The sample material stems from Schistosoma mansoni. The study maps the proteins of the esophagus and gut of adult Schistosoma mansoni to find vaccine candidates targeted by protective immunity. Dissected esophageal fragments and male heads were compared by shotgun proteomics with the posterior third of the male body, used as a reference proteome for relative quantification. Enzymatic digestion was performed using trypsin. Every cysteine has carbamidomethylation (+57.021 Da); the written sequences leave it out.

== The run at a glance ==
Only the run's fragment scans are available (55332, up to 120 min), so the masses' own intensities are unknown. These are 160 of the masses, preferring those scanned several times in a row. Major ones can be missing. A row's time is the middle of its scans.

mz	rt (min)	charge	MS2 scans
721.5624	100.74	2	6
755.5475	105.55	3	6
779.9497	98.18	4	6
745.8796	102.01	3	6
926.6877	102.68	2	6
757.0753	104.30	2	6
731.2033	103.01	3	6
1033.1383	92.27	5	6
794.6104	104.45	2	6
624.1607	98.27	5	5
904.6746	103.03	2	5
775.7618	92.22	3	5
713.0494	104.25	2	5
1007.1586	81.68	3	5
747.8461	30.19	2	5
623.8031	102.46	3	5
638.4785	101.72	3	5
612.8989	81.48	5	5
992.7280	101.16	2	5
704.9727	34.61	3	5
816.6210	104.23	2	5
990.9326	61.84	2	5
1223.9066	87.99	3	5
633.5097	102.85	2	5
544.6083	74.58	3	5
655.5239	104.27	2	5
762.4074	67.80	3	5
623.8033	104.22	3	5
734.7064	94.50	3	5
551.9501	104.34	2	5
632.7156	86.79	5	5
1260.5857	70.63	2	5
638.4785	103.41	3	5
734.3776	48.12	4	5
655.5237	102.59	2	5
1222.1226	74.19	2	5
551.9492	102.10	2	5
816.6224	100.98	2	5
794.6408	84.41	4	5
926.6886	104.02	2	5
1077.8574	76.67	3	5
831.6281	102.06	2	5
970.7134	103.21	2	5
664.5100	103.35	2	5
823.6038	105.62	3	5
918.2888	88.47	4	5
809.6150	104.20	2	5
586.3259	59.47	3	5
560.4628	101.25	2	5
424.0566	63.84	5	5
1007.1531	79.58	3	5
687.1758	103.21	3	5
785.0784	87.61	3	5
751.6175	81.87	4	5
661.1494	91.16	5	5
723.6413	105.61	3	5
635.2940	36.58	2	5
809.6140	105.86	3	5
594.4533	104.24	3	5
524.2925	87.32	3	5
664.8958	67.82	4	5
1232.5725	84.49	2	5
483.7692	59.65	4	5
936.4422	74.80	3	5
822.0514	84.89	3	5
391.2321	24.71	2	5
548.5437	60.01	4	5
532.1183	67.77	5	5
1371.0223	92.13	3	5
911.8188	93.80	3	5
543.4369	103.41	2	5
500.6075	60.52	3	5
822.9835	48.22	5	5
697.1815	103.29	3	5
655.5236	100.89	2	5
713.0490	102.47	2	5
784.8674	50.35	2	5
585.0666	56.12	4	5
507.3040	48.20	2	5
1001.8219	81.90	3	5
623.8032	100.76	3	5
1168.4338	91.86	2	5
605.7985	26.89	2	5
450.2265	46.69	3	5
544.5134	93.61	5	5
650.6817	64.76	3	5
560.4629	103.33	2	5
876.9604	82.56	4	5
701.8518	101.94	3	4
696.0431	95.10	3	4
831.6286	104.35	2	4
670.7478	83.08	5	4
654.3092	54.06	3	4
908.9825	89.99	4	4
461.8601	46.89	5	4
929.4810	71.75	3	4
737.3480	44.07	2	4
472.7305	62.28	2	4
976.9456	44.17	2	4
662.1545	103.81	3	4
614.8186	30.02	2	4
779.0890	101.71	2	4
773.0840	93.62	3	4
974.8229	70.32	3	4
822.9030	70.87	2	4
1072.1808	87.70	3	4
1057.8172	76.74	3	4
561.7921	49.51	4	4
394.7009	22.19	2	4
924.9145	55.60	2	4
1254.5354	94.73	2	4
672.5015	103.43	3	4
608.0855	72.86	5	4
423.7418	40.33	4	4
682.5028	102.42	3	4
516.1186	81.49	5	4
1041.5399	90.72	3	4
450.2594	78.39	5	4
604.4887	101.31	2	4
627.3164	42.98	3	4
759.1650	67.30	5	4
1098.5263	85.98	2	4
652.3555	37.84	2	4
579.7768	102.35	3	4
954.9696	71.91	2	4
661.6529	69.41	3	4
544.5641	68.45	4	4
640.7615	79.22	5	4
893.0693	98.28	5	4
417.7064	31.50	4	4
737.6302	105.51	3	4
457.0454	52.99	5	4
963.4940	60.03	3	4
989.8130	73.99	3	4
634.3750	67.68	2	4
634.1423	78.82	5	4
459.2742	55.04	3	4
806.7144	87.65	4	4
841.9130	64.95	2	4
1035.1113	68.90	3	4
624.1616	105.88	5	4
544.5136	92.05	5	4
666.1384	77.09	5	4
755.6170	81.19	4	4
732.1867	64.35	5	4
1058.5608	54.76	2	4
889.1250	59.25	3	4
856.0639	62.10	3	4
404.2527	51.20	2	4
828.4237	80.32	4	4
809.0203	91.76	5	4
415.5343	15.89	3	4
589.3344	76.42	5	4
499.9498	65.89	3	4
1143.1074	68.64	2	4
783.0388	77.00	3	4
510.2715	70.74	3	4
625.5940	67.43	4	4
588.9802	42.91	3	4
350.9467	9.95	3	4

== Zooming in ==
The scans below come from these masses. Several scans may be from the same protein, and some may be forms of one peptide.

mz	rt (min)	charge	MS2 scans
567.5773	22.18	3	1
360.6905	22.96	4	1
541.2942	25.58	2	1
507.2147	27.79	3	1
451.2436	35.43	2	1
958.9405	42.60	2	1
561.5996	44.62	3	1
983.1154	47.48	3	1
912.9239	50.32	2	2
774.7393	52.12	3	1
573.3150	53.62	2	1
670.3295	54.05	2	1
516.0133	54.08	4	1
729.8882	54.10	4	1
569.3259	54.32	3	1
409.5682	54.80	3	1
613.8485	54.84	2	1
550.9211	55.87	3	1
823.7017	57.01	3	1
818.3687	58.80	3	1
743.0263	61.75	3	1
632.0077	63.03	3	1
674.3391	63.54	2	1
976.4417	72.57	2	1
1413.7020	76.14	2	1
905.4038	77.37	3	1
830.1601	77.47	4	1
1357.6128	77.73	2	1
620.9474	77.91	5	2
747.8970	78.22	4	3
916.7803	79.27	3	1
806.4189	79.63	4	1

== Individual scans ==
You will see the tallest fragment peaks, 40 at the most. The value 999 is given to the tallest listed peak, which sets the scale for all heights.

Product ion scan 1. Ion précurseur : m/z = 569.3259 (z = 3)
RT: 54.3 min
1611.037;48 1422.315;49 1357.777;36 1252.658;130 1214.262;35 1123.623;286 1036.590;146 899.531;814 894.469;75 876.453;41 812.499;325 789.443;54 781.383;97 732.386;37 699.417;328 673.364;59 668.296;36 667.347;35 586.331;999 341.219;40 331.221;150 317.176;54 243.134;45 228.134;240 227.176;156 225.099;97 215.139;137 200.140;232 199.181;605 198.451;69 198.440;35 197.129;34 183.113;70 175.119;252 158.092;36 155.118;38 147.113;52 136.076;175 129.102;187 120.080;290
Candidate: ILNIESHSLLPNSLR (high)
From: Ras-associating domain-containing protein (A0A3Q0KLT4)
Ion assignments: y1 = 175.119 | y5 = 586.331 | y6 = 699.417 | y7 = 812.499 | y8 = 899.531 | y9 = 1036.590 | y10 = 1123.623 | y11 = 1252.658 | b2 = 227.176 | b3 = 341.219 | b8 = 894.469 | y1-NH3 = 158.092 | b8-H2O = 876.453 | a2 = 199.181 | internal LN-CO = 200.140 | internal IE-CO = 215.139 | internal SH = 225.099 | internal LN = 228.134 | internal IE = 243.134

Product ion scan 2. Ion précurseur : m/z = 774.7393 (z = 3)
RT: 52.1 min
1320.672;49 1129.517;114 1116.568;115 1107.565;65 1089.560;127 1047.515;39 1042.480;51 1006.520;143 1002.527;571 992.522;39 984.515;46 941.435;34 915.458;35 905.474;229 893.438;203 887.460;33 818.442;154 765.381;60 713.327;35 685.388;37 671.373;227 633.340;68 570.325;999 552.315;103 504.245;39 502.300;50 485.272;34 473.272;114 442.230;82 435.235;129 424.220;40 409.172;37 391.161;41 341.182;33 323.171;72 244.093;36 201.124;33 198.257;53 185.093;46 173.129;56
Candidate: SAYSLKDQLTVNPSFTPPGATK (high)
From: Glycogen debranching enzyme (A0A3Q0KC14)
Ion assignments: y5 = 473.272 | y6 = 570.325 | y7 = 671.373 | y8 = 818.442 | y9 = 905.474 | y10 = 1002.527 | y11 = 1116.568 | b4 = 409.172 | b7 = 765.381 | b8 = 893.438 | b9 = 1006.520 | b10 = 1107.565 | b12 = 1320.672 | y6-H2O = 552.315 | y9-H2O = 887.460 | y10-H2O = 984.515 | y19-NH3++ = 992.522 | b4-H2O = 391.161 | b5-H2O = 504.245 | b10-H2O = 1089.560 | internal SL-CO = 173.129 | internal PS = 185.093 | internal SL = 201.124 | internal DQ = 244.093 | internal PPGA = 323.171 | internal PPGAT = 424.220 | internal LKDQ = 485.272

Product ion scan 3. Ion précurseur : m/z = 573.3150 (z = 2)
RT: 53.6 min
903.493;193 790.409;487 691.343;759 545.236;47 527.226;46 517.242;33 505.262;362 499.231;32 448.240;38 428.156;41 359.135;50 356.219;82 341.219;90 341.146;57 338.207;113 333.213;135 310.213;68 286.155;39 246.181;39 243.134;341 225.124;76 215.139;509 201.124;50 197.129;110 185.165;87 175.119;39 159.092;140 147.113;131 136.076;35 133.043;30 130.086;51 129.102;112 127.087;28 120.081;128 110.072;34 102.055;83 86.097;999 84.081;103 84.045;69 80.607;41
Candidate: ELIVWGDSVK (high)
From: Glycogen debranching enzyme (A0A3Q0KC14)
Ion assignments: y1 = 147.113 | y2 = 246.181 | y3 = 333.213 | y4 = 448.240 | y5 = 505.262 | y6 = 691.343 | y7 = 790.409 | y8 = 903.493 | b2 = 243.134 | b3 = 356.219 | y1-H2O = 129.102 | y1-NH3 = 130.086 | b2-H2O = 225.124 | b3-H2O = 338.207 | a1 = 102.055 | a2 = 215.139 | internal VW = 286.155 | internal WGD = 359.135 | E-H2O immonium = 84.045 | K-NH3 immonium = 84.081 | L/I immonium = 86.097 | W immonium = 159.092

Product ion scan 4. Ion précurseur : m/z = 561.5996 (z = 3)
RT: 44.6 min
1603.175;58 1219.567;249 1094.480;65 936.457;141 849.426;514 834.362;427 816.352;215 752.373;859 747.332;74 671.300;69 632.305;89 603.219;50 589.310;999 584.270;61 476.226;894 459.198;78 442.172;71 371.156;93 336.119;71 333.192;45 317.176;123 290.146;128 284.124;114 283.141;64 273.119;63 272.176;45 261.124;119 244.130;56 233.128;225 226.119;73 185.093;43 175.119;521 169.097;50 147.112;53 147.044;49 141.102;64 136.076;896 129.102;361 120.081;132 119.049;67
Candidate: YGDKPADSPYLWDR (high)
From: Glycogen debranching enzyme (A0A3Q0KC14)
Ion assignments: y1 = 175.119 | y2 = 290.146 | y3 = 476.226 | y4 = 589.310 | y5 = 752.373 | y6 = 849.426 | y7 = 936.457 | y10 = 1219.567 | b3 = 336.119 | b6 = 632.305 | b7 = 747.332 | b8 = 834.362 | b10 = 1094.480 | y2-NH3 = 273.119 | y3-NH3 = 459.198 | b8-H2O = 816.352 | internal PA-CO = 141.102 | internal PA = 169.097 | internal SP = 185.093 | internal PY-CO = 233.128 | internal DK = 244.130 | internal PY = 261.124 | internal PAD = 284.124 | internal PADS = 371.156 | Y immonium = 136.076

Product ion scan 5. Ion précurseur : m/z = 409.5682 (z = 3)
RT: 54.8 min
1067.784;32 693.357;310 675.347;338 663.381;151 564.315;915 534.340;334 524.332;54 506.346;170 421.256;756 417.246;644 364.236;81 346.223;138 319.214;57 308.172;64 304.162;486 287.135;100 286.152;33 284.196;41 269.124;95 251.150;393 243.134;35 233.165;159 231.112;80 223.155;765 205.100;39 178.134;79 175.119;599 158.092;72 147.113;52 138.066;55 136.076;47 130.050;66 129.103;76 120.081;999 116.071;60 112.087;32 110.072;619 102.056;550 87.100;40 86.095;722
Candidate: HIIGIEFIER (high)
From: Glycogen debranching enzyme (A0A3Q0KC14)
Ion assignments: y1 = 175.119 | y2 = 304.162 | y3 = 417.246 | y4 = 564.315 | y5 = 693.357 | b2 = 251.150 | b3 = 364.236 | b4 = 421.256 | b5 = 534.340 | b6 = 663.381 | y1-NH3 = 158.092 | y2-H2O = 286.152 | y2-NH3 = 287.135 | y5-H2O = 675.347 | b3-H2O = 346.223 | a2 = 223.155 | a5 = 506.346 | internal IE = 243.134 | internal IIG = 284.196 | L/I immonium = 86.095 | E immonium = 102.056 | H immonium = 110.072 | R-NH3 immonium = 112.087 | F immonium = 120.081

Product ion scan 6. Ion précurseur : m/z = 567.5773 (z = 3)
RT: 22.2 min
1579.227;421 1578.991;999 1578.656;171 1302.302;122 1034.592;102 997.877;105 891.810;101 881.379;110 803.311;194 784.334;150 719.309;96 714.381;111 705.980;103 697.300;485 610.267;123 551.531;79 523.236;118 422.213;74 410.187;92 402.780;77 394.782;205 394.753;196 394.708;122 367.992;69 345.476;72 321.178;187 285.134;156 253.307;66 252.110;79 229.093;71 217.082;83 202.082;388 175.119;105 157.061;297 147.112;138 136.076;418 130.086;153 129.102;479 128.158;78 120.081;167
Candidate: SNYFHNGPSSSSDSSK (high)
From: Ras-associating domain-containing protein (A0A3Q0KLT4)
Ion assignments: y1 = 147.112 | y3 = 321.178 | y5 = 523.236 | y6 = 610.267 | y7 = 697.300 | y8 = 784.334 | y9 = 881.379 | b2 = 202.082 | y1-H2O = 129.102 | y1-NH3 = 130.086 | b7-NH3 = 803.311 | F immonium = 120.081 | Y immonium = 136.076

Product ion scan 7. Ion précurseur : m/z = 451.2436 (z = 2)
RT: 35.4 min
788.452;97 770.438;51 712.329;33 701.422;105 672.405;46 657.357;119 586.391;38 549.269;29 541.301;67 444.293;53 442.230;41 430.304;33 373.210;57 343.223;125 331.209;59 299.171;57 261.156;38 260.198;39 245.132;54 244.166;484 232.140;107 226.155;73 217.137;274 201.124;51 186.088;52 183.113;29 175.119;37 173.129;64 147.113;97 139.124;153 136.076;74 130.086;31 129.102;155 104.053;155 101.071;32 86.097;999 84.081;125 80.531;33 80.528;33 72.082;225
Candidate: MLGQLDPK (fairly high)
From: Glycogen debranching enzyme (A0A3Q0KC14)
Ion assignments: y1 = 147.113 | y2 = 244.166 | y6 = 657.357 | y7 = 770.438 | b2 = 245.132 | y1-H2O = 129.102 | y1-NH3 = 130.086 | y2-H2O = 226.155 | a2 = 217.137 | internal GQ = 186.088 | internal LGQ = 299.171 | K-NH3 immonium = 84.081 | L/I immonium = 86.097 | Q immonium = 101.071 | M immonium = 104.053

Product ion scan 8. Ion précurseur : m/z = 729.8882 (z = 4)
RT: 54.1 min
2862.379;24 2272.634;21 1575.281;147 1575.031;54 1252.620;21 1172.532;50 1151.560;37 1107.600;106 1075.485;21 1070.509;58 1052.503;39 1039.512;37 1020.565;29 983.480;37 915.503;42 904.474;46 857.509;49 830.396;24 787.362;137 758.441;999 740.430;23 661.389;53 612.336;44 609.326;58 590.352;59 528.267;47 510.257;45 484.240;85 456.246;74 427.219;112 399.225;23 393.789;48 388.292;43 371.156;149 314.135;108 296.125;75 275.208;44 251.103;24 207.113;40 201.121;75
Candidate: SIPSELTVTTNDHSTLISYVPASDIKK (fairly high)
From: Translation initiation factor eIF2B subunit gamma (A0A3Q0KV47)
Ion assignments: y2 = 275.208 | y3 = 388.292 | y5 = 590.352 | y6 = 661.389 | y7 = 758.441 | y8 = 857.509 | y9 = 1020.565 | y10 = 1107.600 | b2 = 201.121 | y7-H2O = 740.430 | b6-H2O = 609.326 | internal SY = 251.103 | internal PSE-H2O = 296.125 | internal PSE = 314.135 | internal PASD = 371.156 | internal IPSE = 427.219 | internal PASDI = 484.240 | internal PSELT = 528.267 | internal PASDIK = 612.336

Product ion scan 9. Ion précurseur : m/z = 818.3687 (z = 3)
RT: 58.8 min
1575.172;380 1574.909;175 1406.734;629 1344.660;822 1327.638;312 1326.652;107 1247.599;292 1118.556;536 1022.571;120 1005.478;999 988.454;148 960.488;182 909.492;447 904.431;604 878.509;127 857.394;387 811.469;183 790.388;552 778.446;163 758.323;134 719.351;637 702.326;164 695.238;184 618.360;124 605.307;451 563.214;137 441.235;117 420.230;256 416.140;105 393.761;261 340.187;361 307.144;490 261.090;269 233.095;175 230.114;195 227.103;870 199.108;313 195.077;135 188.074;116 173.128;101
Candidate: MESSQWCSLPELTNANGQLCK (high)
From: Glycogen debranching enzyme (A0A3Q0KC14)
Ion assignments: y2 = 307.144 | y3 = 420.230 | y5 = 605.307 | y6 = 719.351 | y7 = 790.388 | y8 = 904.431 | y9 = 1005.478 | y10 = 1118.556 | y11 = 1247.599 | y12 = 1344.660 | b2 = 261.090 | b5 = 563.214 | y6-NH3 = 702.326 | y9-NH3 = 988.454 | y12-H2O = 1326.652 | y12-NH3 = 1327.638 | a2 = 233.095 | internal PE-CO = 199.108 | internal PE = 227.103 | internal LPE = 340.187 | internal PELT = 441.235

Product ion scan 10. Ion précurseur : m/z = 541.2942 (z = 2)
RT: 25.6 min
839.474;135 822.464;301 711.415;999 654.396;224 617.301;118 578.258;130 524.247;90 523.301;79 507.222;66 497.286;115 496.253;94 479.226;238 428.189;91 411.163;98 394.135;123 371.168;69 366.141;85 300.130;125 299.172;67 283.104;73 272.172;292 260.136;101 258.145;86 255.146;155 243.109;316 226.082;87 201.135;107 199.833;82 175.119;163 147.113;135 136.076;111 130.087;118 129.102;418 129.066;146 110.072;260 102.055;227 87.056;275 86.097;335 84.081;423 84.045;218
Candidate: AGNQGIPATPR (high)
From: Glycogen debranching enzyme (A0A3Q0KC14)
Ion assignments: y1 = 175.119 | y2 = 272.172 | y6 = 654.396 | y7 = 711.415 | y8 = 839.474 | b2 = 129.066 | b3 = 243.109 | b4 = 371.168 | b5 = 428.189 | y2-NH3 = 255.146 | y5-H2O = 523.301 | b3-NH3 = 226.082 | b5-NH3 = 411.163 | b6-NH3 = 524.247 | internal QGI = 299.172 | internal GNQ = 300.130 | Q-NH3 immonium = 84.045 | L/I immonium = 86.097 | N immonium = 87.056

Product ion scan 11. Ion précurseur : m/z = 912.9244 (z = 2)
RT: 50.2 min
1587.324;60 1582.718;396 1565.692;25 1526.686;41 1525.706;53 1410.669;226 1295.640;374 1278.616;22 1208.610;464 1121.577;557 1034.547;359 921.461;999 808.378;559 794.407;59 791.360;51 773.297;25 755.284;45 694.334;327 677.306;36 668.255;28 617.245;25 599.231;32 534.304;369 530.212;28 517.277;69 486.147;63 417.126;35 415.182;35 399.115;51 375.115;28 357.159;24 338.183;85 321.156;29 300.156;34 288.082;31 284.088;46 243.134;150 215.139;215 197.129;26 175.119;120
Candidate: LEGDDSSSILNCPVYR (high)
From: Glycogen debranching enzyme (A0A3Q0KC14)
Ion assignments: y1 = 175.119 | y2 = 338.183 | y4 = 534.304 | y5 = 694.334 | y6 = 808.378 | y7 = 921.461 | y8 = 1034.547 | y9 = 1121.577 | y10 = 1208.610 | y11 = 1295.640 | y12 = 1410.669 | y13 = 1525.706 | y14 = 1582.718 | b2 = 243.134 | b3 = 300.156 | b4 = 415.182 | b5 = 530.212 | b6 = 617.245 | y2-NH3 = 321.156 | y4-NH3 = 517.277 | y5-NH3 = 677.306 | y11-NH3 = 1278.616 | y14-NH3 = 1565.692 | b6-H2O = 599.231 | b8-H2O = 773.297 | a2 = 215.139 | internal PV = 197.129 | internal GDD = 288.082 | internal CPV = 357.159 | internal GDDS = 375.115 | internal EGDD = 417.126

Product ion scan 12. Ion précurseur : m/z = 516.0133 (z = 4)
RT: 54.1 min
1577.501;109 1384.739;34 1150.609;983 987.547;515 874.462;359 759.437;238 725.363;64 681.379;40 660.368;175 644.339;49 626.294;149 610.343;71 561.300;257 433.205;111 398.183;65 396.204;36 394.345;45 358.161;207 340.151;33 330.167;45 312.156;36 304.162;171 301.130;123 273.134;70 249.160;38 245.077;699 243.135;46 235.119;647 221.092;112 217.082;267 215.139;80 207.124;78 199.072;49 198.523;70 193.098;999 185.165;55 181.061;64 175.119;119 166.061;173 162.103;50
Candidate: GYDELVPHYIDVVKEER (high)
From: Glycogen debranching enzyme (A0A3Q0KC14)
Ion assignments: y1 = 175.119 | y2 = 304.162 | y3 = 433.205 | y4 = 561.300 | y5 = 660.368 | y6 = 759.437 | y7 = 874.462 | y8 = 987.547 | y9 = 1150.609 | y10++ = 644.339 | b2 = 221.092 | a2 = 193.098 | internal PH-CO = 207.124 | internal EL-CO = 215.139 | internal DE-CO = 217.082 | internal PH = 235.119 | internal EL = 243.135 | internal DE = 245.077 | internal HY-CO = 273.134 | internal HY = 301.130 | internal DEL-H2O = 340.151 | internal DEL = 358.161 | internal PHY = 398.183 | internal PHYID = 626.294 | internal PHYIDV = 725.363

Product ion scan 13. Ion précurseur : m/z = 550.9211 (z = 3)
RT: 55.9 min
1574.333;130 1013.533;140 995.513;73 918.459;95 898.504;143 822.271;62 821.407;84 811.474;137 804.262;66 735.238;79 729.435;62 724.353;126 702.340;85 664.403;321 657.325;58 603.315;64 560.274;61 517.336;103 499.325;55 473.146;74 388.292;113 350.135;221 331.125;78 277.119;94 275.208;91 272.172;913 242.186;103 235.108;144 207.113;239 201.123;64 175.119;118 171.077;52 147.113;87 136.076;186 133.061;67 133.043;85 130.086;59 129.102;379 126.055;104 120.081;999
Candidate: QSDCFDSFFELKK (high)
From: Glycogen debranching enzyme (A0A3Q0KC14)
Ion assignments: y1 = 147.113 | y2 = 275.208 | y3 = 388.292 | y4 = 517.336 | y5 = 664.403 | y6 = 811.474 | y7 = 898.504 | y8 = 1013.533 | b3 = 331.125 | y1-H2O = 129.102 | y1-NH3 = 130.086 | y4-H2O = 499.325 | y8-H2O = 995.513 | b4-H2O = 473.146 | b6-H2O = 735.238 | b7-H2O = 822.271 | internal LK = 242.186 | internal FE = 277.119 | F immonium = 120.081 | C(cam) immonium = 133.043
Further peaks fit a co-eluting peptide: AYDIPPPPVDISDPR, 3+, precursor 551.28. Ions: y1 = 175.119 | b2 = 235.108 | y2 = 272.172 | b3 = 350.135 | b5 = 560.274 | b6 = 657.325 | y6 = 702.340

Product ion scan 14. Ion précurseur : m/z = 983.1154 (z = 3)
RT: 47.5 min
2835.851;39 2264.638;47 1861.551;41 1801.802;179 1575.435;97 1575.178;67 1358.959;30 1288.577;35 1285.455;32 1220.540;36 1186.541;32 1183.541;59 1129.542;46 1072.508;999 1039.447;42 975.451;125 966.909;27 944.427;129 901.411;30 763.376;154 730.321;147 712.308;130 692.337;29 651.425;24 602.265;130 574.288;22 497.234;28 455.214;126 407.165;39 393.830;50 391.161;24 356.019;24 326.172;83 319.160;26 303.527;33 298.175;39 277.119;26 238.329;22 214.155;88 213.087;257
Candidate: MAPDIEFENVPSECKQPPDAGSCQIK (low)
From: Putative kunitz-type protease inhibitor (A0A3Q0KFV5), if the peptide is right
Ion assignments: y6 = 692.337 | y7 = 763.376 | y9 = 975.451 | y10 = 1072.508 | y16 = 1801.802 | y16++ = 901.411 | y11-NH3 = 1183.541 | internal PD = 213.087 | internal EF = 277.119 | internal PDI = 326.172 | internal FEN = 391.161 | internal PDIE = 455.214 | internal PSECKQ = 730.321

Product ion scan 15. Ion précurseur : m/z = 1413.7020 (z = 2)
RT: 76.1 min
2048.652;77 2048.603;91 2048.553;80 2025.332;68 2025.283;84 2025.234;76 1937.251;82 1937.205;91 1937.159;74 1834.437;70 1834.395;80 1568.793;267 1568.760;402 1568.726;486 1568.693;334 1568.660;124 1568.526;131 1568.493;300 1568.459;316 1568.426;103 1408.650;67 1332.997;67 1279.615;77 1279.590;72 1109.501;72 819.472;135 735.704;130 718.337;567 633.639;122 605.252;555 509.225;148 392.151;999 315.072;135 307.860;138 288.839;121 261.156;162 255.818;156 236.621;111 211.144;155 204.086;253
Candidate: LIPLSQTSNSTYIEGIYEVIDNDNK (fairly high)
From: Ras-associating domain-containing protein (A0A3Q0KLT4)
Ion assignments: y2 = 261.156 | y5 = 605.252 | y6 = 718.337 | y9 = 1109.501 | y11 = 1279.615 | y12 = 1408.650

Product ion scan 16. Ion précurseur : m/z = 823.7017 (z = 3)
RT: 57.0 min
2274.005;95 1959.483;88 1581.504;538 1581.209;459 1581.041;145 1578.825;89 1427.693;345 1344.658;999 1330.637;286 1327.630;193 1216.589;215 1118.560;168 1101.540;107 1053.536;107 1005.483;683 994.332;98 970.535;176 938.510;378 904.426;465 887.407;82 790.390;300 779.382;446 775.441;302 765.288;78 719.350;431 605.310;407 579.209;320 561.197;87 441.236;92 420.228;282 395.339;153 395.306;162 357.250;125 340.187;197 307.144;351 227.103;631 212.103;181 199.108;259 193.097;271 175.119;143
Relative to scan 9, this peptide measures about 16.00 Da heavier. Recurring here: that scan's y3, y5, y6, y7, y8, y9, y10 and y12. Shifted by that mass: that scan's b5 to 579.209.
Candidate: M[Oxidation]ESSQWCSLPELTNANGQLCK (high)
From: Glycogen debranching enzyme (A0A3Q0KC14)
Ion assignments: y2 = 307.144 | y3 = 420.228 | y5 = 605.310 | y6 = 719.350 | y7 = 790.390 | y8 = 904.426 | y9 = 1005.483 | y10 = 1118.560 | y12 = 1344.658 | b5 = 579.209 | b6 = 765.288 | y8-NH3 = 887.407 | y10-NH3 = 1101.540 | y12-NH3 = 1327.630 | b5-H2O = 561.197 | b8-H2O = 994.332 | internal PE-CO = 199.108 | internal PE = 227.103 | internal LPE = 340.187 | internal PELT = 441.236

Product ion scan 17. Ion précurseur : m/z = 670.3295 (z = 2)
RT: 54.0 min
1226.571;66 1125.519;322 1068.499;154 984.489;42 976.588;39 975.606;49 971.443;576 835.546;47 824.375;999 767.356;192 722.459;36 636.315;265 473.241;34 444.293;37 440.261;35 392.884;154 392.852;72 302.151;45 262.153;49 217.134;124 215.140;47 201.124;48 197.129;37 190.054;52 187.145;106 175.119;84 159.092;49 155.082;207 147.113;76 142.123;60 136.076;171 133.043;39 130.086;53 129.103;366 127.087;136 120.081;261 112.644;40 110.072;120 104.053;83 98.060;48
Candidate: LTGPFGMCTLSR (high)
From: Glycogen debranching enzyme (A0A3Q0KC14)
Ion assignments: y1 = 175.119 | y2 = 262.153 | y5 = 636.315 | y6 = 767.356 | y7 = 824.375 | y8 = 971.443 | y9 = 1068.499 | y10 = 1125.519 | y11 = 1226.571 | b2 = 215.140 | b2-H2O = 197.129 | a2 = 187.145 | internal GP-CO = 127.087 | internal GP = 155.082 | internal LS = 201.124 | internal GPF = 302.151 | M immonium = 104.053 | F immonium = 120.081 | C(cam) immonium = 133.043

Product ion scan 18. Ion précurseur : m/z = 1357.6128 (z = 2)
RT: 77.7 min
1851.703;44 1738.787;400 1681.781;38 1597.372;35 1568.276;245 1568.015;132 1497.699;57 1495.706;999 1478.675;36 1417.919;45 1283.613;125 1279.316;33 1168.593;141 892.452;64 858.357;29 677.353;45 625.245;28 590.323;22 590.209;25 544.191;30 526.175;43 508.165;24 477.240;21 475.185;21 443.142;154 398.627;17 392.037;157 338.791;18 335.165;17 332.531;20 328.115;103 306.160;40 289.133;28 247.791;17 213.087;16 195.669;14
Candidate: WFPDDDTVGWPDDYLTNSLSSQR (fairly high)
From: Glycogen debranching enzyme (A0A3Q0KC14)
Ion assignments: y4 = 477.240 | y5 = 590.323 | y6 = 677.353 | y8 = 892.452 | y10 = 1168.593 | y11 = 1283.613 | y13 = 1495.706 | y14 = 1681.781 | y15 = 1738.787 | y13-NH3 = 1478.675 | a2 = 306.160 | internal PD = 213.087 | internal PDD = 328.115 | internal PDDD = 443.142 | internal FPDD = 475.185 | internal PDDDT = 544.191

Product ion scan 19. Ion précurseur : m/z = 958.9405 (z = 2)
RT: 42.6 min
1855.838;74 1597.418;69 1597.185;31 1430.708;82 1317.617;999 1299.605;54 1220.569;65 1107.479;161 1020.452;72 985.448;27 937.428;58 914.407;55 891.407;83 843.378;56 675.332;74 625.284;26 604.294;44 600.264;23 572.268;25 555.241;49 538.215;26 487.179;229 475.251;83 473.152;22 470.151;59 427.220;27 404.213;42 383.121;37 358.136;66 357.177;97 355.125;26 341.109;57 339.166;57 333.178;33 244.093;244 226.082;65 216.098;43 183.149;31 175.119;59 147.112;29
Candidate: NENELPLSESEAEAAGEK (high)
From: Glycogen debranching enzyme (A0A3Q0KC14)
Ion assignments: y1 = 147.112 | y3 = 333.178 | y4 = 404.213 | y5 = 475.251 | y6 = 604.294 | y7 = 675.332 | y9 = 891.407 | y10 = 1020.452 | y11 = 1107.479 | y12 = 1220.569 | y13 = 1317.617 | y14 = 1430.708 | b2 = 244.093 | b3 = 358.136 | b4 = 487.179 | b5 = 600.264 | y13-H2O = 1299.605 | b2-H2O = 226.082 | b3-NH3 = 341.109 | b4-NH3 = 470.151 | a2 = 216.098 | a5 = 572.268 | internal NEL-H2O = 339.166 | internal NEL = 357.177 | internal PLSE = 427.220

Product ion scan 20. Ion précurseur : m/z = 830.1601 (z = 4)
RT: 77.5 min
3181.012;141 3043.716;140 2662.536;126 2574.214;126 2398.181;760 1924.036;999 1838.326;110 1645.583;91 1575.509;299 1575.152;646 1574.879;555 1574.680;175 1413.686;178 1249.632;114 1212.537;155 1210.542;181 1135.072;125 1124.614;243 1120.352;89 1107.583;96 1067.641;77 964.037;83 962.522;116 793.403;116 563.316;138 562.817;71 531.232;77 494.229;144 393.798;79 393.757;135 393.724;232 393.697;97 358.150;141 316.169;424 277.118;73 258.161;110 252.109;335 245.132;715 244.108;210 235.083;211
Candidate: IMAFNGWVMNDDPLKNFAEPSSFVYLRR (low)
From: Glycogen debranching enzyme (A0A3Q0KC14), if the peptide is right
Ion assignments: y9 = 1124.614 | y9++ = 562.817 | y13++ = 793.403 | y16 = 1924.036 | y16++ = 962.522 | y21++ = 1249.632 | b2 = 245.132 | b3 = 316.169 | y9-NH3 = 1107.583 | internal NGW = 358.150

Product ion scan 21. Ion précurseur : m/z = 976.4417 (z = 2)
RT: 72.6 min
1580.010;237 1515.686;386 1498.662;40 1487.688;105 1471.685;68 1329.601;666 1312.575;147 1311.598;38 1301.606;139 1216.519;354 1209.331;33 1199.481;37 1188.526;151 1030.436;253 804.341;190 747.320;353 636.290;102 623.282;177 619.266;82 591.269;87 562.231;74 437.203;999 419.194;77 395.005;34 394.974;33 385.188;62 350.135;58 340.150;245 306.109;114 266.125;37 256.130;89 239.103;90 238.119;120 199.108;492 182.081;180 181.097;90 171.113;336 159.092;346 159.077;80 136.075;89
Candidate: GFNYHQGPEWLWPTGY (high)
From: Glycogen debranching enzyme (A0A3Q0KC14)
Ion assignments: y1 = 182.081 | y2 = 239.103 | y3 = 340.150 | y4 = 437.203 | y5 = 623.282 | b5 = 619.266 | b6 = 747.320 | b7 = 804.341 | b9 = 1030.436 | b10 = 1216.519 | b11 = 1329.601 | b12 = 1515.686 | y4-H2O = 419.194 | b10-NH3 = 1199.481 | b11-H2O = 1311.598 | b11-NH3 = 1312.575 | b12-NH3 = 1498.662 | a5 = 591.269 | a10 = 1188.526 | a11 = 1301.606 | a12 = 1487.688 | internal TG = 159.077 | internal PT-CO = 171.113 | internal PT-H2O = 181.097 | internal PT = 199.108 | internal PTG-H2O = 238.119 | internal PTG = 256.130 | internal HQ = 266.125 | internal WPT = 385.188 | Y immonium = 136.075 | W immonium = 159.092

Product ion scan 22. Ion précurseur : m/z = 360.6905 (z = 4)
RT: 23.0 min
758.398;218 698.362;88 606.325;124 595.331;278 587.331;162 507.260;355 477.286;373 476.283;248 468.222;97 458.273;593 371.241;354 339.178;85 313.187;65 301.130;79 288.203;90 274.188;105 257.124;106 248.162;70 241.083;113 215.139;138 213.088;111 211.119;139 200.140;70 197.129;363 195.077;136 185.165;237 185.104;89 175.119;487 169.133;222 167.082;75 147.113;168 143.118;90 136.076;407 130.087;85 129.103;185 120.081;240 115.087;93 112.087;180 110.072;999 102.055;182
Candidate: EEARPVYHSPVR (high)
From: Putative kunitz-type protease inhibitor (A0A3Q0KFV5)
Ion assignments: y1 = 175.119 | y2 = 274.188 | y3 = 371.241 | y4 = 458.273 | y5 = 595.331 | y6 = 758.398 | b2-H2O = 241.083 | b4-H2O = 468.222 | a1 = 102.055 | internal PV-CO = 169.133 | internal PV = 197.129 | internal YH = 301.130 | H immonium = 110.072 | R-NH3 immonium = 112.087 | Y immonium = 136.076

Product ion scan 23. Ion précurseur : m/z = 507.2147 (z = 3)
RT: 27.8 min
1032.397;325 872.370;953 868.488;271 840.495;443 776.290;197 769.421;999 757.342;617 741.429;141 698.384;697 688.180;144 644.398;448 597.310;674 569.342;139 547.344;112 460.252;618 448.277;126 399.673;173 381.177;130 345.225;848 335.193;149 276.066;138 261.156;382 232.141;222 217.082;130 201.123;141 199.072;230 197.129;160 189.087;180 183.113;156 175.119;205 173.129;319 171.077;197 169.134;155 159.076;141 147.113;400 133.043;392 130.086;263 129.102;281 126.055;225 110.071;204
Candidate: ESLSACDCHDLGR (high)
From: Glycogen debranching enzyme (A0A3Q0KC14)
Ion assignments: y1 = 175.119 | y2 = 232.141 | y3 = 345.225 | y4 = 460.252 | y5 = 597.310 | y6 = 757.342 | y7 = 872.370 | y8 = 1032.397 | b2 = 217.082 | b2-H2O = 199.072 | a2 = 189.087 | internal SA = 159.076 | internal SL-CO = 173.129 | internal SL-H2O = 183.113 | internal SL = 201.123 | internal CD = 276.066 | H immonium = 110.071 | C(cam) immonium = 133.043
Further peaks fit a co-eluting peptide: TSSHTM[Oxidation]DVPVITSK, 3+, precursor 506.92. Ions: y1 = 147.113 | y3 = 335.193 | y4 = 448.277 | y5 = 547.344 | y6 = 644.398 | b7 = 776.290

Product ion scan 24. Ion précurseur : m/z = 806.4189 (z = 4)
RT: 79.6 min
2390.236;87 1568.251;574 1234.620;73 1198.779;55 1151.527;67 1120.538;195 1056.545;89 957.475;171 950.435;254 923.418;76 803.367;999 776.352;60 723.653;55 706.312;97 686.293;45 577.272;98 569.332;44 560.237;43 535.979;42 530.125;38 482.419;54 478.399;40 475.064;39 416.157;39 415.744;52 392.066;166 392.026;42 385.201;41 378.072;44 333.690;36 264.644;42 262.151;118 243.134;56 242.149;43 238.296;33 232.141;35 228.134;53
Candidate: GKNWDLSGVVLQSYLSKNLGIFPEWESR (fairly high)
From: Glycogen debranching enzyme (A0A3Q0KC14)
Ion assignments: y2 = 262.151 | y4 = 577.272 | y5 = 706.312 | y6 = 803.367 | y7 = 950.435 | y9 = 1120.538 | b9 = 957.475 | b10 = 1056.545 | internal NL = 228.134 | internal LQ = 242.149 | internal NWD = 416.157

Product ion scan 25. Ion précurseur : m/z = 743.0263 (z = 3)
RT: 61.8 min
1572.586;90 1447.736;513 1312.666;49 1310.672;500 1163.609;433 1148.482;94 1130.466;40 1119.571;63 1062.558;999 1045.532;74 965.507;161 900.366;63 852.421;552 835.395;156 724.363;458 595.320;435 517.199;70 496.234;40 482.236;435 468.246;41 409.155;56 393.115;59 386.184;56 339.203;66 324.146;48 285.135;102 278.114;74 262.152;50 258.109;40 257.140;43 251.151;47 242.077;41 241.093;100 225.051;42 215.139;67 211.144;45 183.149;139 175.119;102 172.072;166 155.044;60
Candidate: NGSYNMIHFTPLQELGYSR (high)
From: Glycogen debranching enzyme (A0A3Q0KC14)
Ion assignments: y1 = 175.119 | y2 = 262.152 | y4 = 482.236 | y5 = 595.320 | y6 = 724.363 | y7 = 852.421 | y8 = 965.507 | y9 = 1062.558 | y10 = 1163.609 | y11 = 1310.672 | y12 = 1447.736 | b2 = 172.072 | y7-NH3 = 835.395 | y9-NH3 = 1045.532 | b2-NH3 = 155.044 | b3-H2O = 241.093 | b3-NH3 = 242.077 | b8-NH3 = 900.366 | b10-NH3 = 1148.482 | internal PL-CO = 183.149 | internal PL = 211.144 | internal IH = 251.151 | internal HF-CO = 257.140 | internal QE = 258.109 | internal YN = 278.114 | internal HF = 285.135 | internal PLQ = 339.203 | internal HFT = 386.184 | internal YNM = 409.155 | internal PLQE = 468.246 | internal NMIH = 496.234

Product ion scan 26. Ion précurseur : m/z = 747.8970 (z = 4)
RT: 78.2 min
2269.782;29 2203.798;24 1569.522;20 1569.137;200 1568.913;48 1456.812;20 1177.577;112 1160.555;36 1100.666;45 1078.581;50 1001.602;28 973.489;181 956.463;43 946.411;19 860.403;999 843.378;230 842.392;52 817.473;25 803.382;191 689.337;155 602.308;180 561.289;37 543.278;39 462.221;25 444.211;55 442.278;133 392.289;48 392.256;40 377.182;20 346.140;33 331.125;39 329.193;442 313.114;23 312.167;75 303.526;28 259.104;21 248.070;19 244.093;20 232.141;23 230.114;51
Candidate: SSSSLVKKLAVATTQFYGFIGNSCLPGR (high)
From: Glycogen debranching enzyme (A0A3Q0KC14)
Ion assignments: y2 = 232.141 | y3 = 329.193 | y4 = 442.278 | y5 = 602.308 | y6 = 689.337 | y7 = 803.382 | y8 = 860.403 | y9 = 973.489 | y11 = 1177.577 | b5 = 462.221 | b6 = 561.289 | b8 = 817.473 | b10 = 1001.602 | b11 = 1100.666 | y3-NH3 = 312.167 | y8-H2O = 842.392 | y8-NH3 = 843.378 | y9-NH3 = 956.463 | y11-NH3 = 1160.555 | b3-H2O = 244.093 | b4-H2O = 331.125 | b5-H2O = 444.211 | b6-H2O = 543.278 | internal TQ = 230.114 | internal SC = 248.070 | internal GNS = 259.104 | internal TQF = 377.182

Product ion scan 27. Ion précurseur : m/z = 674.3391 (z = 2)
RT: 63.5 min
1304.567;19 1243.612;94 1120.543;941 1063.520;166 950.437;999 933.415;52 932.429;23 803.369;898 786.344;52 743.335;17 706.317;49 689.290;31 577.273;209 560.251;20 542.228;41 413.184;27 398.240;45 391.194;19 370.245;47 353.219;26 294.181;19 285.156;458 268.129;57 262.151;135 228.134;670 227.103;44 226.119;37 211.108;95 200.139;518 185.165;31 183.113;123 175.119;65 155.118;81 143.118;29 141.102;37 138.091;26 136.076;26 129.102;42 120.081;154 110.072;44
Relative to scan 24, the neutral mass is about 1874.98 Da lighter. Shared peaks include scan 24's y2, y4, y5, y6, y7 and y9.
Candidate: NLGIFPEWESR (high)
From: Glycogen debranching enzyme (A0A3Q0KC14)
Ion assignments: y1 = 175.119 | y2 = 262.151 | y3 = 391.194 | y4 = 577.273 | y5 = 706.317 | y6 = 803.369 | y7 = 950.437 | y8 = 1063.520 | y9 = 1120.543 | b2 = 228.134 | b3 = 285.156 | b4 = 398.240 | y4-NH3 = 560.251 | y5-NH3 = 689.290 | y6-NH3 = 786.344 | y7-H2O = 932.429 | y7-NH3 = 933.415 | b2-NH3 = 211.108 | b3-NH3 = 268.129 | a2 = 200.139 | a4 = 370.245 | internal PE = 227.103 | internal PEW = 413.184 | internal PEWE = 542.228 | F immonium = 120.081

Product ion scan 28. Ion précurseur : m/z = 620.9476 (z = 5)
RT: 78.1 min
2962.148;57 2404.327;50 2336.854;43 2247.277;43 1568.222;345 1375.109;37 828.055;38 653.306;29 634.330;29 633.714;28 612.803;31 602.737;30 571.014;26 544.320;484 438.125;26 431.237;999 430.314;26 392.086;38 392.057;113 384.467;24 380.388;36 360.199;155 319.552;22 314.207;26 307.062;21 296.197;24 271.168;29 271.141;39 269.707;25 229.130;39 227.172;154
Candidate: LISLNYDKVNEIKHHLQAAVGNVLANAR (low)
From: Glycogen debranching enzyme (A0A3Q0KC14), if the peptide is right
Ion assignments: y3 = 360.199 | y4 = 431.237 | y5 = 544.320 | b2 = 227.172 | b3 = 314.207 | y2-NH3 = 229.130 | b3-H2O = 296.197 | internal QAA = 271.141

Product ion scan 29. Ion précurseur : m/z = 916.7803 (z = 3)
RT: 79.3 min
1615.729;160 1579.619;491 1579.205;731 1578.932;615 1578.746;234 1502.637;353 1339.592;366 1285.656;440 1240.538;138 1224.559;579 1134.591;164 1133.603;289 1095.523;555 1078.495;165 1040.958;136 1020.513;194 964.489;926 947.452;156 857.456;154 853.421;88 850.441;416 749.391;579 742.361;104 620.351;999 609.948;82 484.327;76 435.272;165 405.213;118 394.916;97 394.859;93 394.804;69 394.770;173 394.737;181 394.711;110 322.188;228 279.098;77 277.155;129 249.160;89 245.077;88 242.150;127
Candidate: MKQEVLQYLLYDEMNTEGQLFR (fairly high)
From: Glycogen debranching enzyme (A0A3Q0KC14)
Ion assignments: y2 = 322.188 | y3 = 435.272 | y5 = 620.351 | y6 = 749.391 | y7 = 850.441 | y8 = 964.489 | y9 = 1095.523 | y10 = 1224.559 | y11 = 1339.592 | y12 = 1502.637 | y13 = 1615.729 | b7 = 857.456 | b8 = 1020.513 | b9 = 1133.603 | y8-NH3 = 947.452 | y9-NH3 = 1078.495 | internal LQ = 242.150 | internal DE = 245.077 | internal YL-CO = 249.160 | internal YL = 277.155 | internal YD = 279.098 | internal LQY = 405.213

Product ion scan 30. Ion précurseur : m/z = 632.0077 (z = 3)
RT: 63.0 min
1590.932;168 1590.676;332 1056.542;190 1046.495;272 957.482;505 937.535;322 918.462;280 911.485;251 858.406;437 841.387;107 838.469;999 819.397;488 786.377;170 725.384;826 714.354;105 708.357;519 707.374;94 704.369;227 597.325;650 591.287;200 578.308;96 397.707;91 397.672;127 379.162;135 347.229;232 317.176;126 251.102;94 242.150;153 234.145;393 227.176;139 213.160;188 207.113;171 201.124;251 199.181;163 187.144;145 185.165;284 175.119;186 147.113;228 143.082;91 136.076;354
Candidate: GKNWDLSGVVLQSYLSK (high)
From: Glycogen debranching enzyme (A0A3Q0KC14)
Ion assignments: y1 = 147.113 | y2 = 234.145 | y3 = 347.229 | y5 = 597.325 | y6 = 725.384 | y7 = 838.469 | y8 = 937.535 | b6 = 714.354 | b8 = 858.406 | b9 = 957.482 | b10 = 1056.542 | y6-H2O = 707.374 | y6-NH3 = 708.357 | b8-NH3 = 841.387 | internal VL-CO = 185.165 | internal LS = 201.124 | internal VL = 213.160 | internal LQ = 242.150 | internal SY = 251.102 | internal QSY = 379.162 | Y immonium = 136.076

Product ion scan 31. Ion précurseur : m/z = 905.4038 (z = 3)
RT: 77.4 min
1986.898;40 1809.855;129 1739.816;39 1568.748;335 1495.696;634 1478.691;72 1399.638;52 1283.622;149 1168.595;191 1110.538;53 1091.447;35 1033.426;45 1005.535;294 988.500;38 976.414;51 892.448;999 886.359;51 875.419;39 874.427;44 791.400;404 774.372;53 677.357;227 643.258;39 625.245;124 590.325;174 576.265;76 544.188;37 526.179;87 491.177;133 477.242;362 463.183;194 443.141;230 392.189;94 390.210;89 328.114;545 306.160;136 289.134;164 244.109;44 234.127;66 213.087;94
The same neutral mass as scan 18, in a different charge state and at about the same time. Recurring here: that scan's y4, y5, y6, y8, y10, y11 and y13.
Candidate: WFPDDDTVGWPDDYLTNSLSSQR (high)
From: Glycogen debranching enzyme (A0A3Q0KC14)
Ion assignments: y3 = 390.210 | y4 = 477.242 | y5 = 590.325 | y6 = 677.357 | y7 = 791.400 | y8 = 892.448 | y9 = 1005.535 | y10 = 1168.595 | y11 = 1283.622 | y13 = 1495.696 | b9 = 1033.426 | y7-NH3 = 774.372 | y8-NH3 = 875.419 | y9-NH3 = 988.500 | a2 = 306.160 | internal PD = 213.087 | internal GW = 244.109 | internal PDD = 328.114 | internal PDDD = 443.141 | internal PDDY = 491.177 | internal PDDDT = 544.188 | internal PDDDTV = 643.258

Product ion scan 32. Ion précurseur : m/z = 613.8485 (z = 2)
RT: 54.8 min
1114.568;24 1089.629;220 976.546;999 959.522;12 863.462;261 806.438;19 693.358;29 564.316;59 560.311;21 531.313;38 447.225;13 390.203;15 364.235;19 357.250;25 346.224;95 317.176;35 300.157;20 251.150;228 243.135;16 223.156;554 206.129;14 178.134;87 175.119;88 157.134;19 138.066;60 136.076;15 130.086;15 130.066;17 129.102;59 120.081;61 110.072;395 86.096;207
Same neutral mass as scan 5, at another charge and at about the same time. Recurring here: that scan's b2, b3, y1, y4 and y5.
Candidate: HIIGIEFIER (high)
From: Glycogen debranching enzyme (A0A3Q0KC14)
Ion assignments: y1 = 175.119 | y4 = 564.316 | y5 = 693.358 | y6 = 806.438 | y7 = 863.462 | y8 = 976.546 | y9 = 1089.629 | b2 = 251.150 | b3 = 364.235 | y8-NH3 = 959.522 | b3-H2O = 346.224 | a2 = 223.156 | internal IE = 243.135 | internal GIE = 300.157 | internal IEF = 390.203 | internal GIEF = 447.225 | L/I immonium = 86.096 | H immonium = 110.072 | F immonium = 120.081

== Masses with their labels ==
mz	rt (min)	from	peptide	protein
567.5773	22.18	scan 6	SNYFHNGPSSSSDSSK	Ras-associating domain-containing protein (A0A3Q0KLT4)
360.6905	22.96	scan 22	EEARPVYHSPVR	Putative kunitz-type protease inhibitor (A0A3Q0KFV5)
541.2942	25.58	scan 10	AGNQGIPATPR	Glycogen debranching enzyme (A0A3Q0KC14)
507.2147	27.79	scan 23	ESLSACDCHDLGR	Glycogen debranching enzyme (A0A3Q0KC14)
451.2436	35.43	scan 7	MLGQLDPK	Glycogen debranching enzyme (A0A3Q0KC14)
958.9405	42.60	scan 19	NENELPLSESEAEAAGEK	Glycogen debranching enzyme (A0A3Q0KC14)
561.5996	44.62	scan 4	YGDKPADSPYLWDR	Glycogen debranching enzyme (A0A3Q0KC14)
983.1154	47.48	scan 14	MAPDIEFENVPSECKQPPDAGSCQIK (uncertain)	Putative kunitz-type protease inhibitor (A0A3Q0KFV5), if the peptide is right
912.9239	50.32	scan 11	LEGDDSSSILNCPVYR	Glycogen debranching enzyme (A0A3Q0KC14)
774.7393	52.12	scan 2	SAYSLKDQLTVNPSFTPPGATK	Glycogen debranching enzyme (A0A3Q0KC14)
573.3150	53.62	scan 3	ELIVWGDSVK	Glycogen debranching enzyme (A0A3Q0KC14)
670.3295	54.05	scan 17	LTGPFGMCTLSR	Glycogen debranching enzyme (A0A3Q0KC14)
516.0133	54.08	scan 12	GYDELVPHYIDVVKEER	Glycogen debranching enzyme (A0A3Q0KC14)
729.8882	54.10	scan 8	SIPSELTVTTNDHSTLISYVPASDIKK	Translation initiation factor eIF2B subunit gamma (A0A3Q0KV47)
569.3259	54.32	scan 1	ILNIESHSLLPNSLR	Ras-associating domain-containing protein (A0A3Q0KLT4)
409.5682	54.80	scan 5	HIIGIEFIER	Glycogen debranching enzyme (A0A3Q0KC14)
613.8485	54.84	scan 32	HIIGIEFIER	Glycogen debranching enzyme (A0A3Q0KC14)
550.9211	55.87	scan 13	QSDCFDSFFELKK	Glycogen debranching enzyme (A0A3Q0KC14)
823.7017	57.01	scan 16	M[Oxidation]ESSQWCSLPELTNANGQLCK	Glycogen debranching enzyme (A0A3Q0KC14)
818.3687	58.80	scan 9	MESSQWCSLPELTNANGQLCK	Glycogen debranching enzyme (A0A3Q0KC14)
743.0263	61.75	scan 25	NGSYNMIHFTPLQELGYSR	Glycogen debranching enzyme (A0A3Q0KC14)
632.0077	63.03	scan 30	GKNWDLSGVVLQSYLSK	Glycogen debranching enzyme (A0A3Q0KC14)
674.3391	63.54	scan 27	NLGIFPEWESR	Glycogen debranching enzyme (A0A3Q0KC14)
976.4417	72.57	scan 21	GFNYHQGPEWLWPTGY	Glycogen debranching enzyme (A0A3Q0KC14)
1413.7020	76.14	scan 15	LIPLSQTSNSTYIEGIYEVIDNDNK	Ras-associating domain-containing protein (A0A3Q0KLT4)
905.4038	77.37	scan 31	WFPDDDTVGWPDDYLTNSLSSQR	Glycogen debranching enzyme (A0A3Q0KC14)
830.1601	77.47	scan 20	IMAFNGWVMNDDPLKNFAEPSSFVYLRR (uncertain)	Glycogen debranching enzyme (A0A3Q0KC14), if the peptide is right
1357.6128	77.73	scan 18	WFPDDDTVGWPDDYLTNSLSSQR	Glycogen debranching enzyme (A0A3Q0KC14)
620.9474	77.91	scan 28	LISLNYDKVNEIKHHLQAAVGNVLANAR (uncertain)	Glycogen debranching enzyme (A0A3Q0KC14), if the peptide is right
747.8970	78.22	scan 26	SSSSLVKKLAVATTQFYGFIGNSCLPGR	Glycogen debranching enzyme (A0A3Q0KC14)
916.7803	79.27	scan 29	MKQEVLQYLLYDEMNTEGQLFR	Glycogen debranching enzyme (A0A3Q0KC14)
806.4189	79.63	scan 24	GKNWDLSGVVLQSYLSKNLGIFPEWESR	Glycogen debranching enzyme (A0A3Q0KC14)

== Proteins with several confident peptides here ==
- Scans 1, 6 and 15: 3 peptides of Ras-associating domain-containing protein (A0A3Q0KLT4). These scans cover residues 63-78, 104-128 and 213-227 of its 236 residues.
- Scans 2, 3, 4, 5, 7, 9, 10, 11, 12, 13, 16, 17, 18, 19, 21, 23, 24, 25, 26, 27, 29, 30, 31 and 32: 21 peptides of Glycogen debranching enzyme (A0A3Q0KC14). These scans cover residues 1-22, 74-86, 144-171, 177-217, 391-408, 518-527, 530-543, 614-626, 696-712, 1127-1154, 1268-1306, 1321-1330, 1379-1389, 1515-1526, 1549-1564, 1575-1582 and 1606-1626 of its 1652 residues. Scans 20 and 28 may belong here too.